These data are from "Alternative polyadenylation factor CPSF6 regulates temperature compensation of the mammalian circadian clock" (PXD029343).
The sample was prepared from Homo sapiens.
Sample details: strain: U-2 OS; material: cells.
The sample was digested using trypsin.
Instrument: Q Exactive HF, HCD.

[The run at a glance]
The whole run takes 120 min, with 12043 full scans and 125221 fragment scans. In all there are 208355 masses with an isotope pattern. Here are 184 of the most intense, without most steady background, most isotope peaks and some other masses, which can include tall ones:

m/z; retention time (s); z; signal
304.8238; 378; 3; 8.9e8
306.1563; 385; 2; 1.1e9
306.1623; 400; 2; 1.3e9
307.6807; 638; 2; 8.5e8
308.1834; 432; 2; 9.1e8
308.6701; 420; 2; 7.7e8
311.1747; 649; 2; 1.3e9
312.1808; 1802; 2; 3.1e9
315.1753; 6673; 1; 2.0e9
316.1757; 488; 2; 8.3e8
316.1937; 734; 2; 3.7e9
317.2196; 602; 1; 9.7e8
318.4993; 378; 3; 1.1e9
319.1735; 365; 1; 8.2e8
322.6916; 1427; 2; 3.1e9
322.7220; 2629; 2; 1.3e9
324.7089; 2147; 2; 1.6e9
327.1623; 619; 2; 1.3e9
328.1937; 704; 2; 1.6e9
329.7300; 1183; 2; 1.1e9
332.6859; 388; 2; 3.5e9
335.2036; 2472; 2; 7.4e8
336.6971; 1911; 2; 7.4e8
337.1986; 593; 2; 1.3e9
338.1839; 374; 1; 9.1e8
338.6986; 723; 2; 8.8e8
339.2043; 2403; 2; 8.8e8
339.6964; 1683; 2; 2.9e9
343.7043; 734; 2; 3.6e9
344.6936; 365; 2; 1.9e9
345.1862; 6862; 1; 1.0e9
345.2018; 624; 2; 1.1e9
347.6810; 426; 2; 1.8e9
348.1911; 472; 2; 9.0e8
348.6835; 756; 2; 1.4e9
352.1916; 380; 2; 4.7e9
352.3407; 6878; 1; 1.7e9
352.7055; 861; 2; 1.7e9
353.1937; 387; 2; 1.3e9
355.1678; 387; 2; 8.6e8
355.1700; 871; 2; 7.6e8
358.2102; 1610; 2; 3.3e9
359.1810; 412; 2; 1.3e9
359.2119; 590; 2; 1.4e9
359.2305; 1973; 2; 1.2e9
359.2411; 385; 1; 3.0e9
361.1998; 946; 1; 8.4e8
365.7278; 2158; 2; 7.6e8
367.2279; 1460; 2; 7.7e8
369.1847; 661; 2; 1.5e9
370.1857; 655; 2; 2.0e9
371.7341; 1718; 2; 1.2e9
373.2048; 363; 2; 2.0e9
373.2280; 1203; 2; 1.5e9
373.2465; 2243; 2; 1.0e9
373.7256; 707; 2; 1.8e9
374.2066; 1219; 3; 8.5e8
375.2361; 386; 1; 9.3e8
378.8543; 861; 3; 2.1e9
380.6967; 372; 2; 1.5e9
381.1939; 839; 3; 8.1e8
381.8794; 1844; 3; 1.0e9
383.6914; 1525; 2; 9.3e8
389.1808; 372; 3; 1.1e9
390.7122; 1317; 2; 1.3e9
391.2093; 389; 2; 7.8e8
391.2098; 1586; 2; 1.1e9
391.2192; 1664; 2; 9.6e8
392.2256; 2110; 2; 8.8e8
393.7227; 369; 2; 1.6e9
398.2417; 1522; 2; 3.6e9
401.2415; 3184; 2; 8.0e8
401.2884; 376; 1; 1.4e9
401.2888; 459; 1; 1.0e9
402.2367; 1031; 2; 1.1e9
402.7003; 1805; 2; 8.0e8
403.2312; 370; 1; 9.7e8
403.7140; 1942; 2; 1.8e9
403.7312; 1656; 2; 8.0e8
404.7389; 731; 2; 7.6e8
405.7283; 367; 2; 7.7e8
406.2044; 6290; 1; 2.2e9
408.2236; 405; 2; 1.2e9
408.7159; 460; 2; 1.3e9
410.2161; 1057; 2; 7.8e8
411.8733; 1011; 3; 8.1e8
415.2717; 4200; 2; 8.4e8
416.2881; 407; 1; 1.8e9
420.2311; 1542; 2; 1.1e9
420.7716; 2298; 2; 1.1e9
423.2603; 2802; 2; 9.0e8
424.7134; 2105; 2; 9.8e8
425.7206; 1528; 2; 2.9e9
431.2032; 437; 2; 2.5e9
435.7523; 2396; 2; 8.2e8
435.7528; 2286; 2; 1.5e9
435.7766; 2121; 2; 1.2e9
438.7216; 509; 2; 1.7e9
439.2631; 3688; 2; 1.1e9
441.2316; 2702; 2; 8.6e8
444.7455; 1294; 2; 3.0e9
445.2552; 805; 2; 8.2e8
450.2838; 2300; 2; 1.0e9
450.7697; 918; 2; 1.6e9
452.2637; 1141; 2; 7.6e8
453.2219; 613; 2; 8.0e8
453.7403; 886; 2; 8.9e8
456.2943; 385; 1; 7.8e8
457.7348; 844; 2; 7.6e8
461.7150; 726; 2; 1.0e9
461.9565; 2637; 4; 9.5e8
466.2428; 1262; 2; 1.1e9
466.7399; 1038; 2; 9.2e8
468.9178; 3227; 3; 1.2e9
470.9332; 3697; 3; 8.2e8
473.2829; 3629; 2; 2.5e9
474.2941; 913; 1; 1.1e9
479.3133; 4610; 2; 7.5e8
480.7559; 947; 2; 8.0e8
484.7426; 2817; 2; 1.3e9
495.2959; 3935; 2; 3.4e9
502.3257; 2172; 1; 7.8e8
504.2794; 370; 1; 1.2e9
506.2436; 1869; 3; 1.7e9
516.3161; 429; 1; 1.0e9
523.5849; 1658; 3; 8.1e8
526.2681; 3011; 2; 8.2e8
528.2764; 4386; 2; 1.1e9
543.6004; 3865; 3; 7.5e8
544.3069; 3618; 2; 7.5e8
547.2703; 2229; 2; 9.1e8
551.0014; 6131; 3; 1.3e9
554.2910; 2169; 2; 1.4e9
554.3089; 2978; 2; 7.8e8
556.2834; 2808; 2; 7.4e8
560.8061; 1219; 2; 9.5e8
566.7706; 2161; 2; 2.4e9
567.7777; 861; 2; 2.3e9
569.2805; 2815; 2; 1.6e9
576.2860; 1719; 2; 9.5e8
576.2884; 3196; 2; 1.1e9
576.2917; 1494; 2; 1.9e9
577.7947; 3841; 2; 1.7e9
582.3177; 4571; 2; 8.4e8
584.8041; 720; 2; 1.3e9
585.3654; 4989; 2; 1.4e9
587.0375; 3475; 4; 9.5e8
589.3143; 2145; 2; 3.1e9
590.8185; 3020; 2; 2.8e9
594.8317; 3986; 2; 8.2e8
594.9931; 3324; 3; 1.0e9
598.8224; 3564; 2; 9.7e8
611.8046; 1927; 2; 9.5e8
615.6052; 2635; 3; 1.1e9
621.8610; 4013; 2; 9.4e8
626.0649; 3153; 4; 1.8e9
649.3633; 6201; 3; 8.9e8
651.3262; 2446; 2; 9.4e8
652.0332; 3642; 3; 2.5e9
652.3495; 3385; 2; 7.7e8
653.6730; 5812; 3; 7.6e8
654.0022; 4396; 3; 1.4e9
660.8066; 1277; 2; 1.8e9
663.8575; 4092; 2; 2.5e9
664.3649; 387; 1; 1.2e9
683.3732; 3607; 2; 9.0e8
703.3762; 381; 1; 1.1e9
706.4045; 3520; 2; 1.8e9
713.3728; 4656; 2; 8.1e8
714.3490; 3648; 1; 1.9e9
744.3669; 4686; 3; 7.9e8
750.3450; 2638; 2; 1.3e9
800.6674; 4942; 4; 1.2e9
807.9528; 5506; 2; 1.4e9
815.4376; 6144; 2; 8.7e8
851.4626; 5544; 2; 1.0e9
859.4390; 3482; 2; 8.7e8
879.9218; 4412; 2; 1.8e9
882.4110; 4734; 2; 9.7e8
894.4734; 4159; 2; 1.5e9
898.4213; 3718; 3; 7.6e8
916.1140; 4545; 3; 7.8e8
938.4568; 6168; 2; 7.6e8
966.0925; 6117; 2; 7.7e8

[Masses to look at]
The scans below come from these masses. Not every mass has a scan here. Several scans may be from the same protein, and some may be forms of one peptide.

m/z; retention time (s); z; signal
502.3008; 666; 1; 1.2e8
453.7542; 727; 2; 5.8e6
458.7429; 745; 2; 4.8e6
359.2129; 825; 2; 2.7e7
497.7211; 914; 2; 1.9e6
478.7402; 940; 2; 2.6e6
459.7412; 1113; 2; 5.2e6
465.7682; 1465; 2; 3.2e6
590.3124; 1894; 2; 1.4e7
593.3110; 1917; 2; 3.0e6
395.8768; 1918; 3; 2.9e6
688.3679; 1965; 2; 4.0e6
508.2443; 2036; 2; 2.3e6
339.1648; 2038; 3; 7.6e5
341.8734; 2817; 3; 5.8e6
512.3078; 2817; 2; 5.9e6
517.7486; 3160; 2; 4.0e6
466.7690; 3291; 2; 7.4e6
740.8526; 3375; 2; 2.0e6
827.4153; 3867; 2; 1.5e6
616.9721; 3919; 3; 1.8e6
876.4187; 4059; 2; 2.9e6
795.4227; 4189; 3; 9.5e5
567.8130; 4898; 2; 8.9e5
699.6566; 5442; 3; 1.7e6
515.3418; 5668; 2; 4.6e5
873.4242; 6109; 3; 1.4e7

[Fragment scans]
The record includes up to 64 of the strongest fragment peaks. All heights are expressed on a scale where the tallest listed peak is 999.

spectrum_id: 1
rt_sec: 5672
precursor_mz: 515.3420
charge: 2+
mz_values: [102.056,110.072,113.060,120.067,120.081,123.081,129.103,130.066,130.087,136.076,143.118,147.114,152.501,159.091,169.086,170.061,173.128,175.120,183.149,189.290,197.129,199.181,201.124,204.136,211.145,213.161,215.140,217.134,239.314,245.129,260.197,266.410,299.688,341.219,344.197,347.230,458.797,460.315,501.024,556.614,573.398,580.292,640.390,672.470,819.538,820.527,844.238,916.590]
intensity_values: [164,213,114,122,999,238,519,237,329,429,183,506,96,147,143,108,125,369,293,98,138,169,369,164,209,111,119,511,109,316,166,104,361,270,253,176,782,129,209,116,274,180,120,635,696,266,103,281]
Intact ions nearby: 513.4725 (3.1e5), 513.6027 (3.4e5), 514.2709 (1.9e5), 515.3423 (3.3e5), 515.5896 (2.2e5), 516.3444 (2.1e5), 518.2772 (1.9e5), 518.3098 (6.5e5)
Assigned peaks: 147.114 y(1); 260.197 y(2); 347.230 y(3); 460.315 y(4); 573.398 y(5); 672.470 y(6); 819.538 y(7); 916.590 y(8); 458.797 y(8)(2+); 211.145 b(2); 129.103 y(1)-H2O; 130.087 y(1)-NH3; 183.149 a(2); 173.128 int(LS-CO); 201.124 int(LS); 213.161 int(VI); 217.134 int(PF-CO); 245.129 int(PF); 344.197 int(PFV); 120.081 imm(F)
Putative IDs:
#1 IPFVILSLK [almost certain]

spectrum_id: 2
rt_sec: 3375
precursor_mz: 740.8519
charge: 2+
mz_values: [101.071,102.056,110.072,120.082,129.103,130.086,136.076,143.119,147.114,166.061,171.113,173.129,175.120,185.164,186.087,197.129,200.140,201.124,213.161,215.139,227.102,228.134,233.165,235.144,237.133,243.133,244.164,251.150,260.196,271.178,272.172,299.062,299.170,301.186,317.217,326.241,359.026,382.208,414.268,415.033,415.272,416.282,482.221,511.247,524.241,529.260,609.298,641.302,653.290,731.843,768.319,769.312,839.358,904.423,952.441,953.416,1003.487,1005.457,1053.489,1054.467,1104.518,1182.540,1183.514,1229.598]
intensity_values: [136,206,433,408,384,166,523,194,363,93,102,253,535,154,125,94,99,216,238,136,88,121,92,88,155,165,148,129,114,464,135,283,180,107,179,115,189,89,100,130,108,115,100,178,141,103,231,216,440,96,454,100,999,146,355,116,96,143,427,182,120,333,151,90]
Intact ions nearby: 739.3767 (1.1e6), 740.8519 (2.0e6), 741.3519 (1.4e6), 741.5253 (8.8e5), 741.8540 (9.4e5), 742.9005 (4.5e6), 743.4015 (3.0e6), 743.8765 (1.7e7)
Assigned peaks: 175.120 y(1); 524.241 y(4); 653.290 y(5); 768.319 y(6); 839.358 y(7); 952.441 y(8); 1053.489 y(9); 1182.540 y(10); 186.087 b(3); 299.170 b(4); 529.260 b(6); 1104.518 b(11); 511.247 b(6)-H2O; 101.071 a(2); 271.178 a(4); 731.843 precursor-H2O(2+); 228.134 int(GGI); 102.056 imm(E); 120.082 imm(F)
Putative IDs:
#1 AGGIETIAN[Deamidated]EFSDR [almost certain]

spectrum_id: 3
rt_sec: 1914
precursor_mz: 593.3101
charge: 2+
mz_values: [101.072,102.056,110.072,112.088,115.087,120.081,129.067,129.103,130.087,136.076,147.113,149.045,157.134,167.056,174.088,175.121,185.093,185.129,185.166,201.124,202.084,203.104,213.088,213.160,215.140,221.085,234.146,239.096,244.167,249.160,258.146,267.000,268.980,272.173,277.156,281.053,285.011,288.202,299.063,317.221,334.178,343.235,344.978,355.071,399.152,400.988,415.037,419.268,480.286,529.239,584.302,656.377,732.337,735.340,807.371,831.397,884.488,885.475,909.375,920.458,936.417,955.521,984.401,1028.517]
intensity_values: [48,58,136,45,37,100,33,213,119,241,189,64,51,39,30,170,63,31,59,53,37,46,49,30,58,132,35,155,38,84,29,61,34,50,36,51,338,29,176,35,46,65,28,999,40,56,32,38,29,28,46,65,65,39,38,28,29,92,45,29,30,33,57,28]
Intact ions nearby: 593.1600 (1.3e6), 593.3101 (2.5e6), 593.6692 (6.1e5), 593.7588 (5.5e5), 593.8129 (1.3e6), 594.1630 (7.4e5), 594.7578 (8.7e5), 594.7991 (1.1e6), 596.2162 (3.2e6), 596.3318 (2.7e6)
Assigned peaks: 147.113 y(1); 234.146 y(2); 656.377 y(6); 884.488 y(8); 955.521 y(9); 129.103 y(1)-H2O; 130.087 y(1)-NH3; 213.088 b(2)-H2O; 399.152 b(4)-H2O; 102.056 a(1); 203.104 a(2); 584.302 precursor-H2O(2+); 110.072 imm(H)
Putative IDs:
#1 ETADITHALSK [almost certain]

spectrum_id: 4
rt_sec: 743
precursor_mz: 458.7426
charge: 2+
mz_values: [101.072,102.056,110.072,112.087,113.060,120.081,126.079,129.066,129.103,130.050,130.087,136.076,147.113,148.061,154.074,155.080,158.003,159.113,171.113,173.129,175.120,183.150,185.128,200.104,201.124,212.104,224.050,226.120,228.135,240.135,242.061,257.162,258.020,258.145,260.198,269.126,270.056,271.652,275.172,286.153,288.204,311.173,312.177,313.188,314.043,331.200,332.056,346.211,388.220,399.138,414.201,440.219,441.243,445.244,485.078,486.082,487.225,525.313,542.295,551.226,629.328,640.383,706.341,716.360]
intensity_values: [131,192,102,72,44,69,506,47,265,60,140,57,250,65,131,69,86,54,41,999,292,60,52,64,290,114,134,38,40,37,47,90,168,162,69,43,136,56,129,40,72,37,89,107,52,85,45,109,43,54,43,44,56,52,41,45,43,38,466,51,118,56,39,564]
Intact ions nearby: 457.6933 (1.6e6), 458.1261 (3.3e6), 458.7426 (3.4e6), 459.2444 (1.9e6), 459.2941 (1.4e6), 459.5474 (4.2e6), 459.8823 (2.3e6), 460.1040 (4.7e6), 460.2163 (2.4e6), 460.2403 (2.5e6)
Assigned peaks: 147.113 y(1); 331.200 y(3); 388.220 y(4); 445.244 y(5); 542.295 y(6); 271.652 y(6)(2+); 629.328 y(7); 716.360 y(8); 201.124 b(2); 129.103 y(1)-H2O; 130.087 y(1)-NH3; 313.188 y(3)-H2O; 173.129 a(2); 212.104 int(PGG)
Putative IDs:
#1 SLSSPGGPSK [almost certain]

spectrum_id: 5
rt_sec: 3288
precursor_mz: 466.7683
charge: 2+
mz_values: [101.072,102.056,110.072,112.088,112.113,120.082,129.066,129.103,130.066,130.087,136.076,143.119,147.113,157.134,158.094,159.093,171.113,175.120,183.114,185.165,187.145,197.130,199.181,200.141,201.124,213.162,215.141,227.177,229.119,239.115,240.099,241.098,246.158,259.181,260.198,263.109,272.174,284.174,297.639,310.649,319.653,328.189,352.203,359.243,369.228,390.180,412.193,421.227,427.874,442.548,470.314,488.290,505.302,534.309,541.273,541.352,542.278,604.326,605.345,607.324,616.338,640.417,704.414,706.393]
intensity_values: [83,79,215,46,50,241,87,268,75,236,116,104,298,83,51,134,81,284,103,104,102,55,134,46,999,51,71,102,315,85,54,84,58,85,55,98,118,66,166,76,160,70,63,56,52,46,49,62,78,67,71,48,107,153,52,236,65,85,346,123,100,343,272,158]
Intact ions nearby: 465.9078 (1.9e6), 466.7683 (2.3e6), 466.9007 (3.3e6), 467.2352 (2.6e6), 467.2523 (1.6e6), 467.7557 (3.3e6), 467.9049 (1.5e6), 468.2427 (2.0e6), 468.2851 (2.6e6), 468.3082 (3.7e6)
Assigned peaks: 175.120 y(1); 421.227 y(3); 534.309 y(4); 605.345 y(5); 704.414 y(6); 229.119 b(2); 328.189 b(3); 158.094 y(1)-NH3; 470.314 y(4)-CH4SO; 640.417 y(6)-CH4SO; 201.124 a(2); 112.088 imm(R-NH3)
Putative IDs:
#1 DIVALM[Oxidation]VR [almost certain]

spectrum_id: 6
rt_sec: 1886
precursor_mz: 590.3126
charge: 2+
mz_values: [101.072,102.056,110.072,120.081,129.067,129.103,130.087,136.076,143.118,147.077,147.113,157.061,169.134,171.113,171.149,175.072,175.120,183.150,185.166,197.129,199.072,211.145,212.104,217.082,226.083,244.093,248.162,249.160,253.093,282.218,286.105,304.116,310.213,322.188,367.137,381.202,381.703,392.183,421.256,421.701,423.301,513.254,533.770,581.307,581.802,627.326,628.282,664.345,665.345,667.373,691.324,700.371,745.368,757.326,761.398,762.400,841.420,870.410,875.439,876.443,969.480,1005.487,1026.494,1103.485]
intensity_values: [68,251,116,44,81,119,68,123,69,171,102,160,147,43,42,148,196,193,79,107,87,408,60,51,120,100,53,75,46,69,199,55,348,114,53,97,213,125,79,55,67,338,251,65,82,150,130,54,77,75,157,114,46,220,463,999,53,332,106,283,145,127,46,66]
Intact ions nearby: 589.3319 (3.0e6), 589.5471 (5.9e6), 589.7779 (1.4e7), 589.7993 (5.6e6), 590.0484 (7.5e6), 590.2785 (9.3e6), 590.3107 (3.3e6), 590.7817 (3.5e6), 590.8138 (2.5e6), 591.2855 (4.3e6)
Assigned peaks: 175.120 y(1); 533.770 y(8)(2+); 392.183 b(3); 762.400 b(6); 876.443 b(7); 1005.487 b(8); 249.160 a(2); 581.307 precursor-H2O(2+); 581.802 precursor-NH3(2+); 102.056 imm(E); 136.076 imm(Y)
Putative IDs:
#1 LYDTIRNER [about even]
#2 LPQQPPSEQR [less likely]
More than one sequence is compatible with the scan.

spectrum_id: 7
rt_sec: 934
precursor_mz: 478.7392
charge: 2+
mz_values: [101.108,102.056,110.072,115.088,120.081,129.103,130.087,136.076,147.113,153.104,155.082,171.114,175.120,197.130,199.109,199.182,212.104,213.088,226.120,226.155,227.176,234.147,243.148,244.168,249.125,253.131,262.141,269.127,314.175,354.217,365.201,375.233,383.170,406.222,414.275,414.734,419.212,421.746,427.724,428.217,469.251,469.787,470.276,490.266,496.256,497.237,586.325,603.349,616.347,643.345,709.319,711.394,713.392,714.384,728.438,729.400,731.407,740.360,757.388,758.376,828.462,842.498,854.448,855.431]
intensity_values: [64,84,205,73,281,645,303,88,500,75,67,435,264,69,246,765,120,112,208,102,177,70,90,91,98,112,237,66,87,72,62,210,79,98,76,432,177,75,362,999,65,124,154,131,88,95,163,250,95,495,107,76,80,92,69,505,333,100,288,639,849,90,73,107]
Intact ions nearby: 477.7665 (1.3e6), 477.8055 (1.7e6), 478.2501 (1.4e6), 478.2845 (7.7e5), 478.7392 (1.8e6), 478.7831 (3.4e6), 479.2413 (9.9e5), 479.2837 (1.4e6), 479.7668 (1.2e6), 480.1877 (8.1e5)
Assigned peaks: 147.113 y(1); 262.141 y(2); 375.233 y(3); 586.325 y(5); 643.345 y(6); 758.376 y(7); 855.431 y(8); 428.217 y(8)(2+); 199.109 b(2); 129.103 y(1)-H2O; 130.087 y(1)-NH3; 740.360 y(7)-H2O; 419.212 y(8)-H2O(2+); 171.114 a(2); 269.127 int(GPN); 101.108 imm(K)
Putative IDs:
#1 TPN[Deamidated]GPNIDK [almost certain]

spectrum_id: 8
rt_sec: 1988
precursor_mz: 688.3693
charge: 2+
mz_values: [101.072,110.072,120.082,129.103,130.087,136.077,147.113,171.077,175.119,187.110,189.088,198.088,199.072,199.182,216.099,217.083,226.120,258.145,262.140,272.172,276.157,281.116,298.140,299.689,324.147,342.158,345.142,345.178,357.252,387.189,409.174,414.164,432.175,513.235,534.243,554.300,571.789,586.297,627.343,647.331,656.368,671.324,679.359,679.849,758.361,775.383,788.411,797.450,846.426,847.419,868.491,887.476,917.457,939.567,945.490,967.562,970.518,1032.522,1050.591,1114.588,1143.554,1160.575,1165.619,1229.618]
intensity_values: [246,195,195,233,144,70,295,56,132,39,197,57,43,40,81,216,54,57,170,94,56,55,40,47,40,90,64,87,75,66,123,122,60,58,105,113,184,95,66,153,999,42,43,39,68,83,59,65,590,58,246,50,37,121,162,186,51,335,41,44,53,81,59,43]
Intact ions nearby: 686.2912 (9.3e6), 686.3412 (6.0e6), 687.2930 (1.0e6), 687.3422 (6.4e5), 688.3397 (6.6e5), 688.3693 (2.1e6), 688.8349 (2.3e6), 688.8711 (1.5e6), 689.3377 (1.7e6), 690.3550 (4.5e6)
Assigned peaks: 147.113 y(1); 262.140 y(2); 409.174 y(3); 627.343 b(5); 797.450 b(7); 868.491 b(8); 967.562 b(9); 1114.588 b(10); 1229.618 b(11); 129.103 y(1)-H2O; 130.087 y(1)-NH3; 345.178 y(3)-CH4SO; 1050.591 b(10)-CH4SO; 1165.619 b(11)-CH4SO; 199.182 a(2); 939.567 a(9); 656.368 precursor-CH4SO(2+); 679.359 precursor-H2O(2+); 679.849 precursor-NH3(2+)
Putative IDs:
#1 LIRDEGLAVM[Oxidation]DK [almost certain]

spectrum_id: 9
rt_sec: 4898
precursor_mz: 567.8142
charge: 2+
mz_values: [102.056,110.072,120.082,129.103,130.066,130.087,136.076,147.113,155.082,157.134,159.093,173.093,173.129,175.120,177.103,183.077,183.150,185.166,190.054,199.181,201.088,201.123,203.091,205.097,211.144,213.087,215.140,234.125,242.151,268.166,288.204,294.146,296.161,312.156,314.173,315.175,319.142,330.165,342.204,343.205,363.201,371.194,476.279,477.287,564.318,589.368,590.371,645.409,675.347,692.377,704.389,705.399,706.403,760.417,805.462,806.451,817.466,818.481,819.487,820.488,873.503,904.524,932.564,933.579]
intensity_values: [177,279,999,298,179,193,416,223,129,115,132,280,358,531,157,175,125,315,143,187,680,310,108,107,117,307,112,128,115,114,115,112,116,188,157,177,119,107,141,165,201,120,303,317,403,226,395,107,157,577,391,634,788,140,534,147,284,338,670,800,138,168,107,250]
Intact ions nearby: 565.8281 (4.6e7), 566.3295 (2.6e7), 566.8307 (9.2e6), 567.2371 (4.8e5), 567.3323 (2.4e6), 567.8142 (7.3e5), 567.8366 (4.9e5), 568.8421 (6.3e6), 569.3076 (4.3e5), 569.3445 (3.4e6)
Assigned peaks: 175.120 y(1); 564.318 y(4); 692.377 y(5); 805.462 y(6); 904.524 y(7); 330.165 b(3); 675.347 y(5)-NH3; 213.087 b(2)-H2O; 312.156 b(3)-H2O; 102.056 a(1); 120.082 imm(F)
Putative IDs:
#1 ETVIQFLER [almost certain]

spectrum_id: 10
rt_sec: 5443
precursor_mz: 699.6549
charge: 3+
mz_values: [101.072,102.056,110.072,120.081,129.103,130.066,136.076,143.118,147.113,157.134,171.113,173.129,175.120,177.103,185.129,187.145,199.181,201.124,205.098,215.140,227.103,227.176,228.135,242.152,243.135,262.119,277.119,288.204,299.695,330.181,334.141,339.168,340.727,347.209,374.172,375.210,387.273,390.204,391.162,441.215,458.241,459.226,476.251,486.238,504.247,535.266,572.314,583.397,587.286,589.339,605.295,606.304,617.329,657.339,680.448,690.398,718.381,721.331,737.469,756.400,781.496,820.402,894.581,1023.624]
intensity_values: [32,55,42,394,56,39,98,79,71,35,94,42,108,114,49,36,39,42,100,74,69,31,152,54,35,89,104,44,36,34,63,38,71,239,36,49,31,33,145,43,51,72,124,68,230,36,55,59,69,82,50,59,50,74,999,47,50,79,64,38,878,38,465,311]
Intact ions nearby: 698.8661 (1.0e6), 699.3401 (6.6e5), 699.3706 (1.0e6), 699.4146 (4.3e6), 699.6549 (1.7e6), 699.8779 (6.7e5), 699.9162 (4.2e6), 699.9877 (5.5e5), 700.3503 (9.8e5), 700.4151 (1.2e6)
Assigned peaks: no ion series assigned
Putative IDs: not identified

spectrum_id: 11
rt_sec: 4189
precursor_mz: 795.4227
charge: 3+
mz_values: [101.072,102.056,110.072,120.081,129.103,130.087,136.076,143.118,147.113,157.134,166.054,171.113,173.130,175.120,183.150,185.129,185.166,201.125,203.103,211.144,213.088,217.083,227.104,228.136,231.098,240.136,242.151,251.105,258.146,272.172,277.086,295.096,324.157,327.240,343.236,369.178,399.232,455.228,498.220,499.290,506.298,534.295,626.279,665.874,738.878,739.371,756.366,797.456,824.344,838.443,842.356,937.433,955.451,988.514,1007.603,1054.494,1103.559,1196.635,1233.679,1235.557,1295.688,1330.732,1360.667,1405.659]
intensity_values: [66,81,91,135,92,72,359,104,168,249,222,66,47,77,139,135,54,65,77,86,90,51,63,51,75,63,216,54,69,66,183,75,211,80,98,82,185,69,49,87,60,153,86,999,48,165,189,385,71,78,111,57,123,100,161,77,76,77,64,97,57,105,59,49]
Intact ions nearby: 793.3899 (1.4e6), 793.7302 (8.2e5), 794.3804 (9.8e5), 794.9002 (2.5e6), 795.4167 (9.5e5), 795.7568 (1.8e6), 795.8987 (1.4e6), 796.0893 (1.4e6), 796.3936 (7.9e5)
Assigned peaks: 147.113 y(1); 343.236 y(3); 797.456 y(8); 399.232 y(8)(2+); 1007.603 y(10); 1233.679 y(12); 1330.732 y(13); 665.874 y(13)(2+); 217.083 b(2); 842.356 b(9); 955.451 b(10); 129.103 y(1)-H2O; 130.087 y(1)-NH3; 824.344 b(9)-H2O; 937.433 b(10)-H2O; 240.136 int(PAA); 242.151 int(GAL); 324.157 int(PPE); 369.178 int(EPAA); 455.228 int(PGTAQ); 498.220 int(PAAEE); 534.295 int(PPEPI); 101.072 imm(Q); 102.056 imm(E)
Putative IDs:
#1 SEPAAEEGALVPPEPIPGTAQPVK [highly likely]

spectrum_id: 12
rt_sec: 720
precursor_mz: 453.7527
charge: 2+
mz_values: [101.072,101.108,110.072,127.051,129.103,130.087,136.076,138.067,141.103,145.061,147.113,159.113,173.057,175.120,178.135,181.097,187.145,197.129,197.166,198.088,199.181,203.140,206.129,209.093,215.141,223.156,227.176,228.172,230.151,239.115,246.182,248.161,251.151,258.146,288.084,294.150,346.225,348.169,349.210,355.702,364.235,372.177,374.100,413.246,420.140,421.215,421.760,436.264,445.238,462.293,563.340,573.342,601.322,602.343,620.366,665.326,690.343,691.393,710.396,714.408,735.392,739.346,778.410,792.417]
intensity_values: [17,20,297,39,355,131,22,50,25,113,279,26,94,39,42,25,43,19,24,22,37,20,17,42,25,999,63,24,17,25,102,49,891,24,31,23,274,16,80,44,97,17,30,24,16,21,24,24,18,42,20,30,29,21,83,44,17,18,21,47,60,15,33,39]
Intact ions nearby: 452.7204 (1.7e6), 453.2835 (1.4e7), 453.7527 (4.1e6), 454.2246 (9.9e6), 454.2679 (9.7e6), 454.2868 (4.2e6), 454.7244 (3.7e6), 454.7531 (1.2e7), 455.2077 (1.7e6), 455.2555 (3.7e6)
Assigned peaks: 147.113 y(1); 294.150 y(2); 665.326 y(5); 778.410 y(6); 129.103 y(1)-H2O; 130.087 y(1)-NH3; 230.151 y(2)-CH4SO; 601.322 y(5)-CH4SO; 714.408 y(6)-CH4SO; 101.108 a(1); 445.238 precursor-NH3(2+)
Putative IDs:
#1 KLEELM[Oxidation]K [more likely than not]
#2 KIEELM[Oxidation]K [less likely]
The I/L forms fit the peaks equally well.
Further peaks fit a co-eluting peptide: DGDGTITTK/2 at m/z 454.22, with 173.057 b(2); 248.161 y(2); 288.084 b(3); 349.210 y(3); 462.293 y(4); 563.340 y(5); 620.366 y(6); 735.392 y(7)

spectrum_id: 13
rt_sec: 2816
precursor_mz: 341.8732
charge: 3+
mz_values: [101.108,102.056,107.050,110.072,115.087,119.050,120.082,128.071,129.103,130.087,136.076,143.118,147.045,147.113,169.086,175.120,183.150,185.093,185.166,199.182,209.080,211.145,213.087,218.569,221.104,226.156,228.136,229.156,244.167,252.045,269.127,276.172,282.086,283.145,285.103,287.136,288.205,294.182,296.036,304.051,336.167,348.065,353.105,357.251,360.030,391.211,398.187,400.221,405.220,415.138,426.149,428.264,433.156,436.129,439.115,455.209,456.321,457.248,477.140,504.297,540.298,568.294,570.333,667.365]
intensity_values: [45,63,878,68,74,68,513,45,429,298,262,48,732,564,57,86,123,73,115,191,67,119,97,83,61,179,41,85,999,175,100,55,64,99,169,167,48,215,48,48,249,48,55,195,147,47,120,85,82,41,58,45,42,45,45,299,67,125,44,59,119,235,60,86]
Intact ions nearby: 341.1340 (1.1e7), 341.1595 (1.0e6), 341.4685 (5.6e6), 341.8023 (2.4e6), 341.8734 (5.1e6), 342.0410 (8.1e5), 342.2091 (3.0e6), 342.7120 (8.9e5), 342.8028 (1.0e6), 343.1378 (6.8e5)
Assigned peaks: 147.113 y(1); 244.167 y(2); 357.251 y(3); 456.321 y(4); 285.103 b(2); 398.187 b(3); 455.209 b(4); 568.294 b(5); 667.365 b(6); 129.103 y(1)-H2O; 130.087 y(1)-NH3; 226.156 y(2)-H2O; 221.104 b(2)-CH4SO; 391.211 b(4)-CH4SO; 504.297 b(5)-CH4SO; 540.298 a(5); 101.108 imm(K); 110.072 imm(H)
Putative IDs:
#1 M[Oxidation]HLGLVIPK [almost certain]

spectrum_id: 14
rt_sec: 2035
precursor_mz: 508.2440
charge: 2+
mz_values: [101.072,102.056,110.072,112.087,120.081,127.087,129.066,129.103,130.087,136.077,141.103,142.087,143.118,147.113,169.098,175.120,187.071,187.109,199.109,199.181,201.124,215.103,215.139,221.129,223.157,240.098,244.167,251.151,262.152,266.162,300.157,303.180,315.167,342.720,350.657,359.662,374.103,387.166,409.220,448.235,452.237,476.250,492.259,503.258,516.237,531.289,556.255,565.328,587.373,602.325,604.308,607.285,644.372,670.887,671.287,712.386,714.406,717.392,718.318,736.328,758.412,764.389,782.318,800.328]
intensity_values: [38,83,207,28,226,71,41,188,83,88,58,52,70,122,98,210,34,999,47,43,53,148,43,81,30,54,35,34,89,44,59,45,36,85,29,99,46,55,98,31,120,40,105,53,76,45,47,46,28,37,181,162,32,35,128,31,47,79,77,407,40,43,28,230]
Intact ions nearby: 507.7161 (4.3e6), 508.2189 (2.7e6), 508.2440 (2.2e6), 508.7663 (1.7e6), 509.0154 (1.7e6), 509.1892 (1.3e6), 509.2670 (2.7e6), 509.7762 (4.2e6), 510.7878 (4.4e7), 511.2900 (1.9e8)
Assigned peaks: 175.120 y(1); 516.237 y(4); 315.167 y(5)(2+); 240.098 b(2); 387.166 b(3); 452.237 y(4)-CH4SO; 101.072 imm(Q); 110.072 imm(H); 112.087 imm(R-NH3); 120.081 imm(F)
Putative IDs:
#1 [Gln->pyro-Glu]-QQFLGHM[Oxidation]R [highly likely]

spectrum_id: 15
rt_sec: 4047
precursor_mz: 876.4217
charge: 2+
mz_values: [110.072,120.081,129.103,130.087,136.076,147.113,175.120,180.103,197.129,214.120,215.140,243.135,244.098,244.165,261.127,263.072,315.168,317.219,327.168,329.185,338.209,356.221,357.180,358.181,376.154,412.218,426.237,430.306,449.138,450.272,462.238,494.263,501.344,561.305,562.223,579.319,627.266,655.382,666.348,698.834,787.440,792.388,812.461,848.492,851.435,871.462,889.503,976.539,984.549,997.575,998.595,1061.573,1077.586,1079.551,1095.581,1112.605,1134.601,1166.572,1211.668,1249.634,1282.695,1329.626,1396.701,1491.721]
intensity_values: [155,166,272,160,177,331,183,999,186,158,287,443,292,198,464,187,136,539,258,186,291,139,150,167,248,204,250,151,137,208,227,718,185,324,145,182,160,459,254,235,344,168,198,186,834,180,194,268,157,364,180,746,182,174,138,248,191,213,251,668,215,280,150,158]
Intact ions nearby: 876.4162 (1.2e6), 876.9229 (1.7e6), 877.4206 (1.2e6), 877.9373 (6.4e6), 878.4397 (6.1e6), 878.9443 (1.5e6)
Assigned peaks: 147.113 y(1); 494.263 y(4); 851.435 y(7); 1061.573 y(9); 1491.721 y(13); 261.127 b(2); 376.154 b(3); 562.223 b(5); 129.103 y(1)-H2O; 130.087 y(1)-NH3; 787.440 y(7)-CH4SO; 997.575 y(9)-CH4SO; 197.129 b(2)-CH4SO; 627.266 b(6)-CH4SO; 358.181 int(LPM[Oxidation]); 449.138 int(M[Oxidation]DGE); 136.076 imm(Y)
Putative IDs:
#1 LM[Oxidation]DGEEPLPM[Oxidation]LPSYK [almost certain]

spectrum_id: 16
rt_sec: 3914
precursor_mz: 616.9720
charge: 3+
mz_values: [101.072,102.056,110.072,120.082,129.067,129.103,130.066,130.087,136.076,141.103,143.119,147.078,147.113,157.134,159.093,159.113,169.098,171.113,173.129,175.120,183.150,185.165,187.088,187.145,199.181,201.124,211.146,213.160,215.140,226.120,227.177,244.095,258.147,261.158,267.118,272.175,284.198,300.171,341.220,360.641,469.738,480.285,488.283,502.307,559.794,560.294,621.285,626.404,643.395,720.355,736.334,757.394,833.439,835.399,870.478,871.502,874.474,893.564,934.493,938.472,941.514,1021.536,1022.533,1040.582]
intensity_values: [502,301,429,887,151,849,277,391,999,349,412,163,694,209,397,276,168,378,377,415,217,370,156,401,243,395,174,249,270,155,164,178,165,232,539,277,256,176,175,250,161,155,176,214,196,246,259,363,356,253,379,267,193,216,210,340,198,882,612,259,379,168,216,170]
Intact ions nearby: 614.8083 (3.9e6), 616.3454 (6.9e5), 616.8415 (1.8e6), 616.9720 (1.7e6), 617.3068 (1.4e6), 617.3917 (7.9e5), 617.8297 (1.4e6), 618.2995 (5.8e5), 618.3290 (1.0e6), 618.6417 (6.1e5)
Assigned peaks: 147.113 y(1); 480.285 y(4); 757.394 y(6); 870.478 y(7); 941.514 y(8); 1040.582 y(9); 129.103 y(1)-H2O; 130.087 y(1)-NH3; 147.078 y(2)-NH3(2+); 136.076 imm(Y)
Putative IDs:
#1 LM[Oxidation]NDM[Oxidation]TAVALNYGIYK [highly likely]

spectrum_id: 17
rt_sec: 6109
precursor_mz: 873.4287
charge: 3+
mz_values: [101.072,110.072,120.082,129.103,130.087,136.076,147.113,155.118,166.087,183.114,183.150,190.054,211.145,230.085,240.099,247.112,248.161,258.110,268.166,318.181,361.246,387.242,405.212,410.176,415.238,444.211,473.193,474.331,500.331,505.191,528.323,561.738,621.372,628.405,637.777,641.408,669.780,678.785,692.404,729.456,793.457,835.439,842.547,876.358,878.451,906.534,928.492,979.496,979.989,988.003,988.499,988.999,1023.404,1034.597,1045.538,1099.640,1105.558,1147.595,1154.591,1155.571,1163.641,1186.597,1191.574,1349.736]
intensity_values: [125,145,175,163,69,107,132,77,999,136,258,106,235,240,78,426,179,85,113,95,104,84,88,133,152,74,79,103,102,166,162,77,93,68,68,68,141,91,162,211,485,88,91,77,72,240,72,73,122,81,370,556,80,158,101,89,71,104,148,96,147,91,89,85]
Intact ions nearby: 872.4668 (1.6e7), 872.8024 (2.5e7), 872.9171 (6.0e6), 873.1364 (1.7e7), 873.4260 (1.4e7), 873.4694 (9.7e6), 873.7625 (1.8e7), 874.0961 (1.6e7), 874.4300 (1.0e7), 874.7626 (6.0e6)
Assigned peaks: 147.113 y(1); 248.161 y(2); 361.246 y(3); 474.331 y(4); 621.372 y(5); 692.404 y(6); 793.457 y(7); 906.534 y(8); 1034.597 y(9); 1163.641 y(10); 1349.736 y(12); 505.191 b(8)(2+); 561.738 b(9)(2+); 678.785 b(11)(2+); 129.103 y(1)-H2O; 130.087 y(1)-NH3; 628.405 y(6)-CH4SO; 729.456 y(7)-CH4SO; 1099.640 y(10)-CH4SO; 669.780 b(11)-H2O(2+); 444.211 int(SVEQ); 101.072 imm(Q); 110.072 imm(H); 120.082 imm(F); 136.076 imm(Y)
Putative IDs:
#1 VMYM[Dioxidation]GEEHLFSVEQITAM[Oxidation]LLTK [more likely than not]
#2 VM[Dioxidation]YMGEEHLFSVEQITAM[Oxidation]LLTK [less likely]
The peaks do not settle the modification site.

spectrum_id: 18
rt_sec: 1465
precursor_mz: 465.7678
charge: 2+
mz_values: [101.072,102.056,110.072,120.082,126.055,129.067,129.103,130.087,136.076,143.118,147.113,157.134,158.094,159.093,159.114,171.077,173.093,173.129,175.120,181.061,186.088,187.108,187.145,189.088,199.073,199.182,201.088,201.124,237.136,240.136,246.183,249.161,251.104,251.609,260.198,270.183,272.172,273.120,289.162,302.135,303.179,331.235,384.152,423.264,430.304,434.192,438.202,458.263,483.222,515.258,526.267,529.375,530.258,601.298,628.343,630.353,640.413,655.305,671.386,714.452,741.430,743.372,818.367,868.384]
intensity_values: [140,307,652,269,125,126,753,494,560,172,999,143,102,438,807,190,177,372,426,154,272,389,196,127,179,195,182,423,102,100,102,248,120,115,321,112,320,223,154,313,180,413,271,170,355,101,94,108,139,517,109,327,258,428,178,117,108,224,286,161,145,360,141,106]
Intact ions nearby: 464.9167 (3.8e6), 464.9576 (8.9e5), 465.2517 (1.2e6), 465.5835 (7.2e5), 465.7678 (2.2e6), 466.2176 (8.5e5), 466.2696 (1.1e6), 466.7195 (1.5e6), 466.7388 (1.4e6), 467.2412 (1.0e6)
Assigned peaks: 147.113 y(1); 260.198 y(2); 331.235 y(3); 430.304 y(4); 529.375 y(5); 714.452 y(7); 129.103 y(1)-H2O; 130.087 y(1)-NH3; 199.073 b(2)-H2O; 384.152 b(4)-H2O; 483.222 b(5)-H2O; 102.056 a(1); 189.088 a(2); 270.183 int(VVA); 273.120 int(SGQ); 101.072 imm(Q)
Putative IDs:
#1 ESGQVVAIK [almost certain]

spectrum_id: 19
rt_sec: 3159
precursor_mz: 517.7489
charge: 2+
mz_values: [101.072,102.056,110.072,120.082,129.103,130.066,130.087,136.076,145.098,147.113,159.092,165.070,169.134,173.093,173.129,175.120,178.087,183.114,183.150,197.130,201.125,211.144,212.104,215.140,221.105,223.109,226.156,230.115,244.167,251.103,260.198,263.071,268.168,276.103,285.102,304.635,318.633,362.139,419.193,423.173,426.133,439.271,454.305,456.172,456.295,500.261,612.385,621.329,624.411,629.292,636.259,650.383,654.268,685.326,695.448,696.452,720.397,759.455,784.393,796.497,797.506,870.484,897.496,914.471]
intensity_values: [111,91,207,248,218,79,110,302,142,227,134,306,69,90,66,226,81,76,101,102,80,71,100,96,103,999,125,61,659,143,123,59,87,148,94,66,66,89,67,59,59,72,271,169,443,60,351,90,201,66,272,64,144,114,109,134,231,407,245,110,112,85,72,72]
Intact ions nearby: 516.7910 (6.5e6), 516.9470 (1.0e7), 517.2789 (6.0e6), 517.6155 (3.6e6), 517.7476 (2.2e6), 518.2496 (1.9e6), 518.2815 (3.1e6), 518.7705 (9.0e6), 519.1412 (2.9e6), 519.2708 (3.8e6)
Assigned peaks: 147.113 y(1); 260.198 y(2); 685.326 y(5); 784.393 y(6); 251.103 b(2); 129.103 y(1)-H2O; 130.087 y(1)-NH3; 621.329 y(5)-CH4SO; 720.397 y(6)-CH4SO; 223.109 a(2); 362.139 int(VDM[Oxidation]); 426.133 int(DM[Oxidation]Y); 136.076 imm(Y)
Putative IDs:
#1 SYVDM[Oxidation]YLK [almost certain]
Further peaks fit a co-eluting peptide: M[Oxidation]QFGVPLAR/2 at m/z 517.78, with 175.120 y(1); 276.103 b(2); 423.173 b(3); 456.295 y(4); 612.385 y(6); 759.455 y(7)

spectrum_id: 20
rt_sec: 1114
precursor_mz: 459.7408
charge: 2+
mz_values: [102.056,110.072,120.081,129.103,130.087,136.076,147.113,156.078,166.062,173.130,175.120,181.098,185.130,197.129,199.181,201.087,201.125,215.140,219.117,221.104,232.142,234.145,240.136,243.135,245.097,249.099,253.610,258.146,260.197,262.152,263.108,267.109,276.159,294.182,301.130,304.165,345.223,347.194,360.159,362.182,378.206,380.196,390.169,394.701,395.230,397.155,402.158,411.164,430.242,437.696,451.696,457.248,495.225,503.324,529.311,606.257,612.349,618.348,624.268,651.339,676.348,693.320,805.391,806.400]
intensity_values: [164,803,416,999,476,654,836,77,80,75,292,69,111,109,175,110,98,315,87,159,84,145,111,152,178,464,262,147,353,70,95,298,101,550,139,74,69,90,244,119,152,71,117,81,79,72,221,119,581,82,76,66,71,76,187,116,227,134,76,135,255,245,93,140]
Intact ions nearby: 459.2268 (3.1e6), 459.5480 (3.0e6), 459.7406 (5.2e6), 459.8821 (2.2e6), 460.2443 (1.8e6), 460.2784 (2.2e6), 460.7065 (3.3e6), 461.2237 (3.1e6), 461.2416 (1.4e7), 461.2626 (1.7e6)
Assigned peaks: 175.120 y(1); 262.152 y(2); 430.242 y(4); 529.311 y(5); 676.348 y(6); 805.391 y(7); 243.135 b(2); 390.169 b(3); 612.349 y(6)-CH4SO; 215.140 a(2); 102.056 imm(E)
Putative IDs:
#1 LEM[Oxidation]VPASR [almost certain]

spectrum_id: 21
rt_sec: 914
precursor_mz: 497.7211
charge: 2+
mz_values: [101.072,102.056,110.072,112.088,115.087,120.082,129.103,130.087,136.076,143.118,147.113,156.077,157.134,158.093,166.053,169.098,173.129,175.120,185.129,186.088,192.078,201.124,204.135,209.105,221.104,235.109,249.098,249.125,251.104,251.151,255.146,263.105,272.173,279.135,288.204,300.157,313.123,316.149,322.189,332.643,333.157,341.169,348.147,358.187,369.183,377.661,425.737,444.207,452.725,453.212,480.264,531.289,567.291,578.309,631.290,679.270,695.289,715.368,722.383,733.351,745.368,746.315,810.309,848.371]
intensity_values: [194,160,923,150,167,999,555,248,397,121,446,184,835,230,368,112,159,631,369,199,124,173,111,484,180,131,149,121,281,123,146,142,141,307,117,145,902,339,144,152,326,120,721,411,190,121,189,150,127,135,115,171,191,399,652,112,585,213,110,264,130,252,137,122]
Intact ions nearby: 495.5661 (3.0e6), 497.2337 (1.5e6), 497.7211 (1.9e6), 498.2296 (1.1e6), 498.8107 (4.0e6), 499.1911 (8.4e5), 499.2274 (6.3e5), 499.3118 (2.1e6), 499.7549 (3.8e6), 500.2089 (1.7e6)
Assigned peaks: 175.120 y(1); 695.289 y(5); 348.147 y(5)(2+); 810.309 y(6); 185.129 b(2); 300.157 b(3); 158.093 y(1)-NH3; 631.290 y(5)-CH4SO; 316.149 y(5)-CH4SO(2+); 746.315 y(6)-CH4SO; 157.134 a(2); 102.056 imm(E); 112.088 imm(R-NH3)
Putative IDs:
#1 ALDPM[Oxidation]M[Oxidation]ER [highly likely]

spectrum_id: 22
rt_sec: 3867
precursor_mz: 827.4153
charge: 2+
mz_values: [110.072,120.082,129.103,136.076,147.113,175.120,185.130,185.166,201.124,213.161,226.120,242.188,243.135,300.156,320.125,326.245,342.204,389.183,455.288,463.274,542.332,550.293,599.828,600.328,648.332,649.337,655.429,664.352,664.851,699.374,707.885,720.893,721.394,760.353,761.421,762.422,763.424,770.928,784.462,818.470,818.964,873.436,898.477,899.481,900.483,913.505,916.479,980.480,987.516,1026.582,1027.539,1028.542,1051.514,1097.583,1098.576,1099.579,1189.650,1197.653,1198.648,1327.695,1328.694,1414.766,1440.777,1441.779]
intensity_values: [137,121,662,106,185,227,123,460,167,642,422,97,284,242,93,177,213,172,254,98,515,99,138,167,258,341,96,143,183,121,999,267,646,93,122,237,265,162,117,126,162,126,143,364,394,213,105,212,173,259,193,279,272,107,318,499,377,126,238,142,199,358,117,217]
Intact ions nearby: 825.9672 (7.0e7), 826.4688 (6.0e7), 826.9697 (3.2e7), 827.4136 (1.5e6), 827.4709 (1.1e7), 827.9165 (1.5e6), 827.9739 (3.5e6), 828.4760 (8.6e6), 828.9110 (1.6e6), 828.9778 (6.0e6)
Assigned peaks: 147.113 y(1); 980.480 y(9); 1051.514 y(10); 185.130 b(2); 300.156 b(3); 129.103 y(1)-H2O; 201.124 y(2)-NH3; 916.479 y(9)-CH4SO; 987.516 y(10)-CH4SO; 120.082 imm(F)
Putative IDs:
#1 LADFGVAGQLTDTM[Oxidation]AK [highly likely]
Further peaks fit a co-eluting peptide: LVLEVAQHLGESTVR/2 at m/z 825.97, with 175.120 y(1); 213.161 b(2); 326.245 b(3); 455.288 b(4); 648.332 y(6); 761.421 y(7); 898.477 y(8)

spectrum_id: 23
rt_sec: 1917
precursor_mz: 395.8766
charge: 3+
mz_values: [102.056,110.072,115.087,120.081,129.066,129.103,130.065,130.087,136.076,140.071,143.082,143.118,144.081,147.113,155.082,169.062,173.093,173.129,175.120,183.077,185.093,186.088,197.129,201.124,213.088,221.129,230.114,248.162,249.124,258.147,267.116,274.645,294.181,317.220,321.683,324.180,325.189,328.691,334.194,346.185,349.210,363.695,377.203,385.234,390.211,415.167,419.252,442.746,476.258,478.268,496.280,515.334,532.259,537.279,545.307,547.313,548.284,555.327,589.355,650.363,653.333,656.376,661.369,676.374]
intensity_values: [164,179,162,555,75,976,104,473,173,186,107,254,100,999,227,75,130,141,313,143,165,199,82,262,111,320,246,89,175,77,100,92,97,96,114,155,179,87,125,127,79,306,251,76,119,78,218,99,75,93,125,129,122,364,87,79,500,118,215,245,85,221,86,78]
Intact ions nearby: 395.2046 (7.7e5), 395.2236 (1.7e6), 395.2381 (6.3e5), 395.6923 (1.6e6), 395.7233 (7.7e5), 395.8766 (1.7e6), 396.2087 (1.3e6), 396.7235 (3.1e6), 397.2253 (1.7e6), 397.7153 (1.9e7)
Assigned peaks: 147.113 y(1); 555.327 y(5); 656.376 y(6); 328.691 y(6)(2+); 385.234 y(7)(2+); 442.746 y(8)(2+); 478.268 y(9)(2+); 129.103 y(1)-H2O; 130.087 y(1)-NH3; 201.124 y(4)-NH3(2+); 213.088 b(2)-H2O; 102.056 a(1); 110.072 imm(H)
Putative IDs:
#1 ETADITHALSK [almost certain]

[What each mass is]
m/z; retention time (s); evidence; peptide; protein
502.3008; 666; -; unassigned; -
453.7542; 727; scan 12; KLEELM[Oxidation]K (I or L uncertain); HSPH1 (or a close relative)
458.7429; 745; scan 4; SLSSPGGPSK; ASPSCR1
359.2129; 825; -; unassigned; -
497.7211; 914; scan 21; ALDPM[Oxidation]M[Oxidation]ER; STK3
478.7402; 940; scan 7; TPN[Deamidated]GPNIDK; HSPH1
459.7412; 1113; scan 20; LEM[Oxidation]VPASR; ASPSCR1
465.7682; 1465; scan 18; ESGQVVAIK; STK3
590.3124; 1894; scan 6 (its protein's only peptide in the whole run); LYDTIRNER (only a guess); CCDC146, if the peptide is right (rests on one peptide)
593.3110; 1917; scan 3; ETADITHALSK; RAB3GAP1
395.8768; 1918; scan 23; ETADITHALSK; RAB3GAP1
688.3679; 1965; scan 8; LIRDEGLAVM[Oxidation]DK; ASPH
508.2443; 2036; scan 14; [Gln->pyro-Glu]-QQFLGHM[Oxidation]R; ASPH
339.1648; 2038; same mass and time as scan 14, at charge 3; [Gln->pyro-Glu]-QQFLGHM[Oxidation]R; ASPH
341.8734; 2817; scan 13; M[Oxidation]HLGLVIPK; ASPH
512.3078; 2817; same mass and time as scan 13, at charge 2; M[Oxidation]HLGLVIPK; ASPH
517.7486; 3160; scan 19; SYVDM[Oxidation]YLK; TOP2A
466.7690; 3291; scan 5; DIVALM[Oxidation]VR; TOP2A
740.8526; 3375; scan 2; AGGIETIAN[Deamidated]EFSDR; HSPH1
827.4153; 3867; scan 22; LADFGVAGQLTDTM[Oxidation]AK; STK3 (or a close relative)
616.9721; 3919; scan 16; LM[Oxidation]NDM[Oxidation]TAVALNYGIYK; HSPH1
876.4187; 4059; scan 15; LM[Oxidation]DGEEPLPM[Oxidation]LPSYK; TOP2A
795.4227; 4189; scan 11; SEPAAEEGALVPPEPIPGTAQPVK; ASPSCR1
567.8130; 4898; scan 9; ETVIQFLER; URB1
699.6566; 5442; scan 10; unassigned; -
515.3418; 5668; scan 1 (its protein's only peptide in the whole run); IPFVILSLK; MARF1 (rests on one peptide)
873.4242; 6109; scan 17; VMYM[Dioxidation]GEEHLFSVEQITAM[Oxidation]LLTK (site uncertain); HSPH1

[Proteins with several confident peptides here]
- Scans 2, 7, 12, 16 and 17: 5 peptides of Heat shock protein 105 kDa (HSPH1, Q92598). These scans cover residues 20-33, 103-124, 170-185, 691-697 and 815-823 of its 858 residues. 1 of the peptides could also come from a close relative.
- Scans 4, 11 and 20: 3 peptides of Tether containing UBX domain for GLUT4 (ASPSCR1, Q9BZE9). These scans cover residues 76-83, 272-281 and 513-536 of its 553 residues.
- Scans 5, 15 and 19: 3 peptides of DNA topoisomerase 2-alpha (TOP2A, P11388). These scans cover residues 234-241, 269-276 and 879-893 of its 1531 residues.
- Scans 8, 13 and 14: 3 peptides of Aspartyl/asparaginyl beta-hydroxylase (ASPH, Q12797). These scans cover residues 430-437, 596-607 and 689-697 of its 758 residues.
- Scans 18, 21 and 22: 3 peptides of Serine/threonine-protein kinase 3 (STK3, Q13188). These scans cover residues 48-56, 162-177 and 454-461 of its 491 residues. 1 of the peptides could also come from a close relative.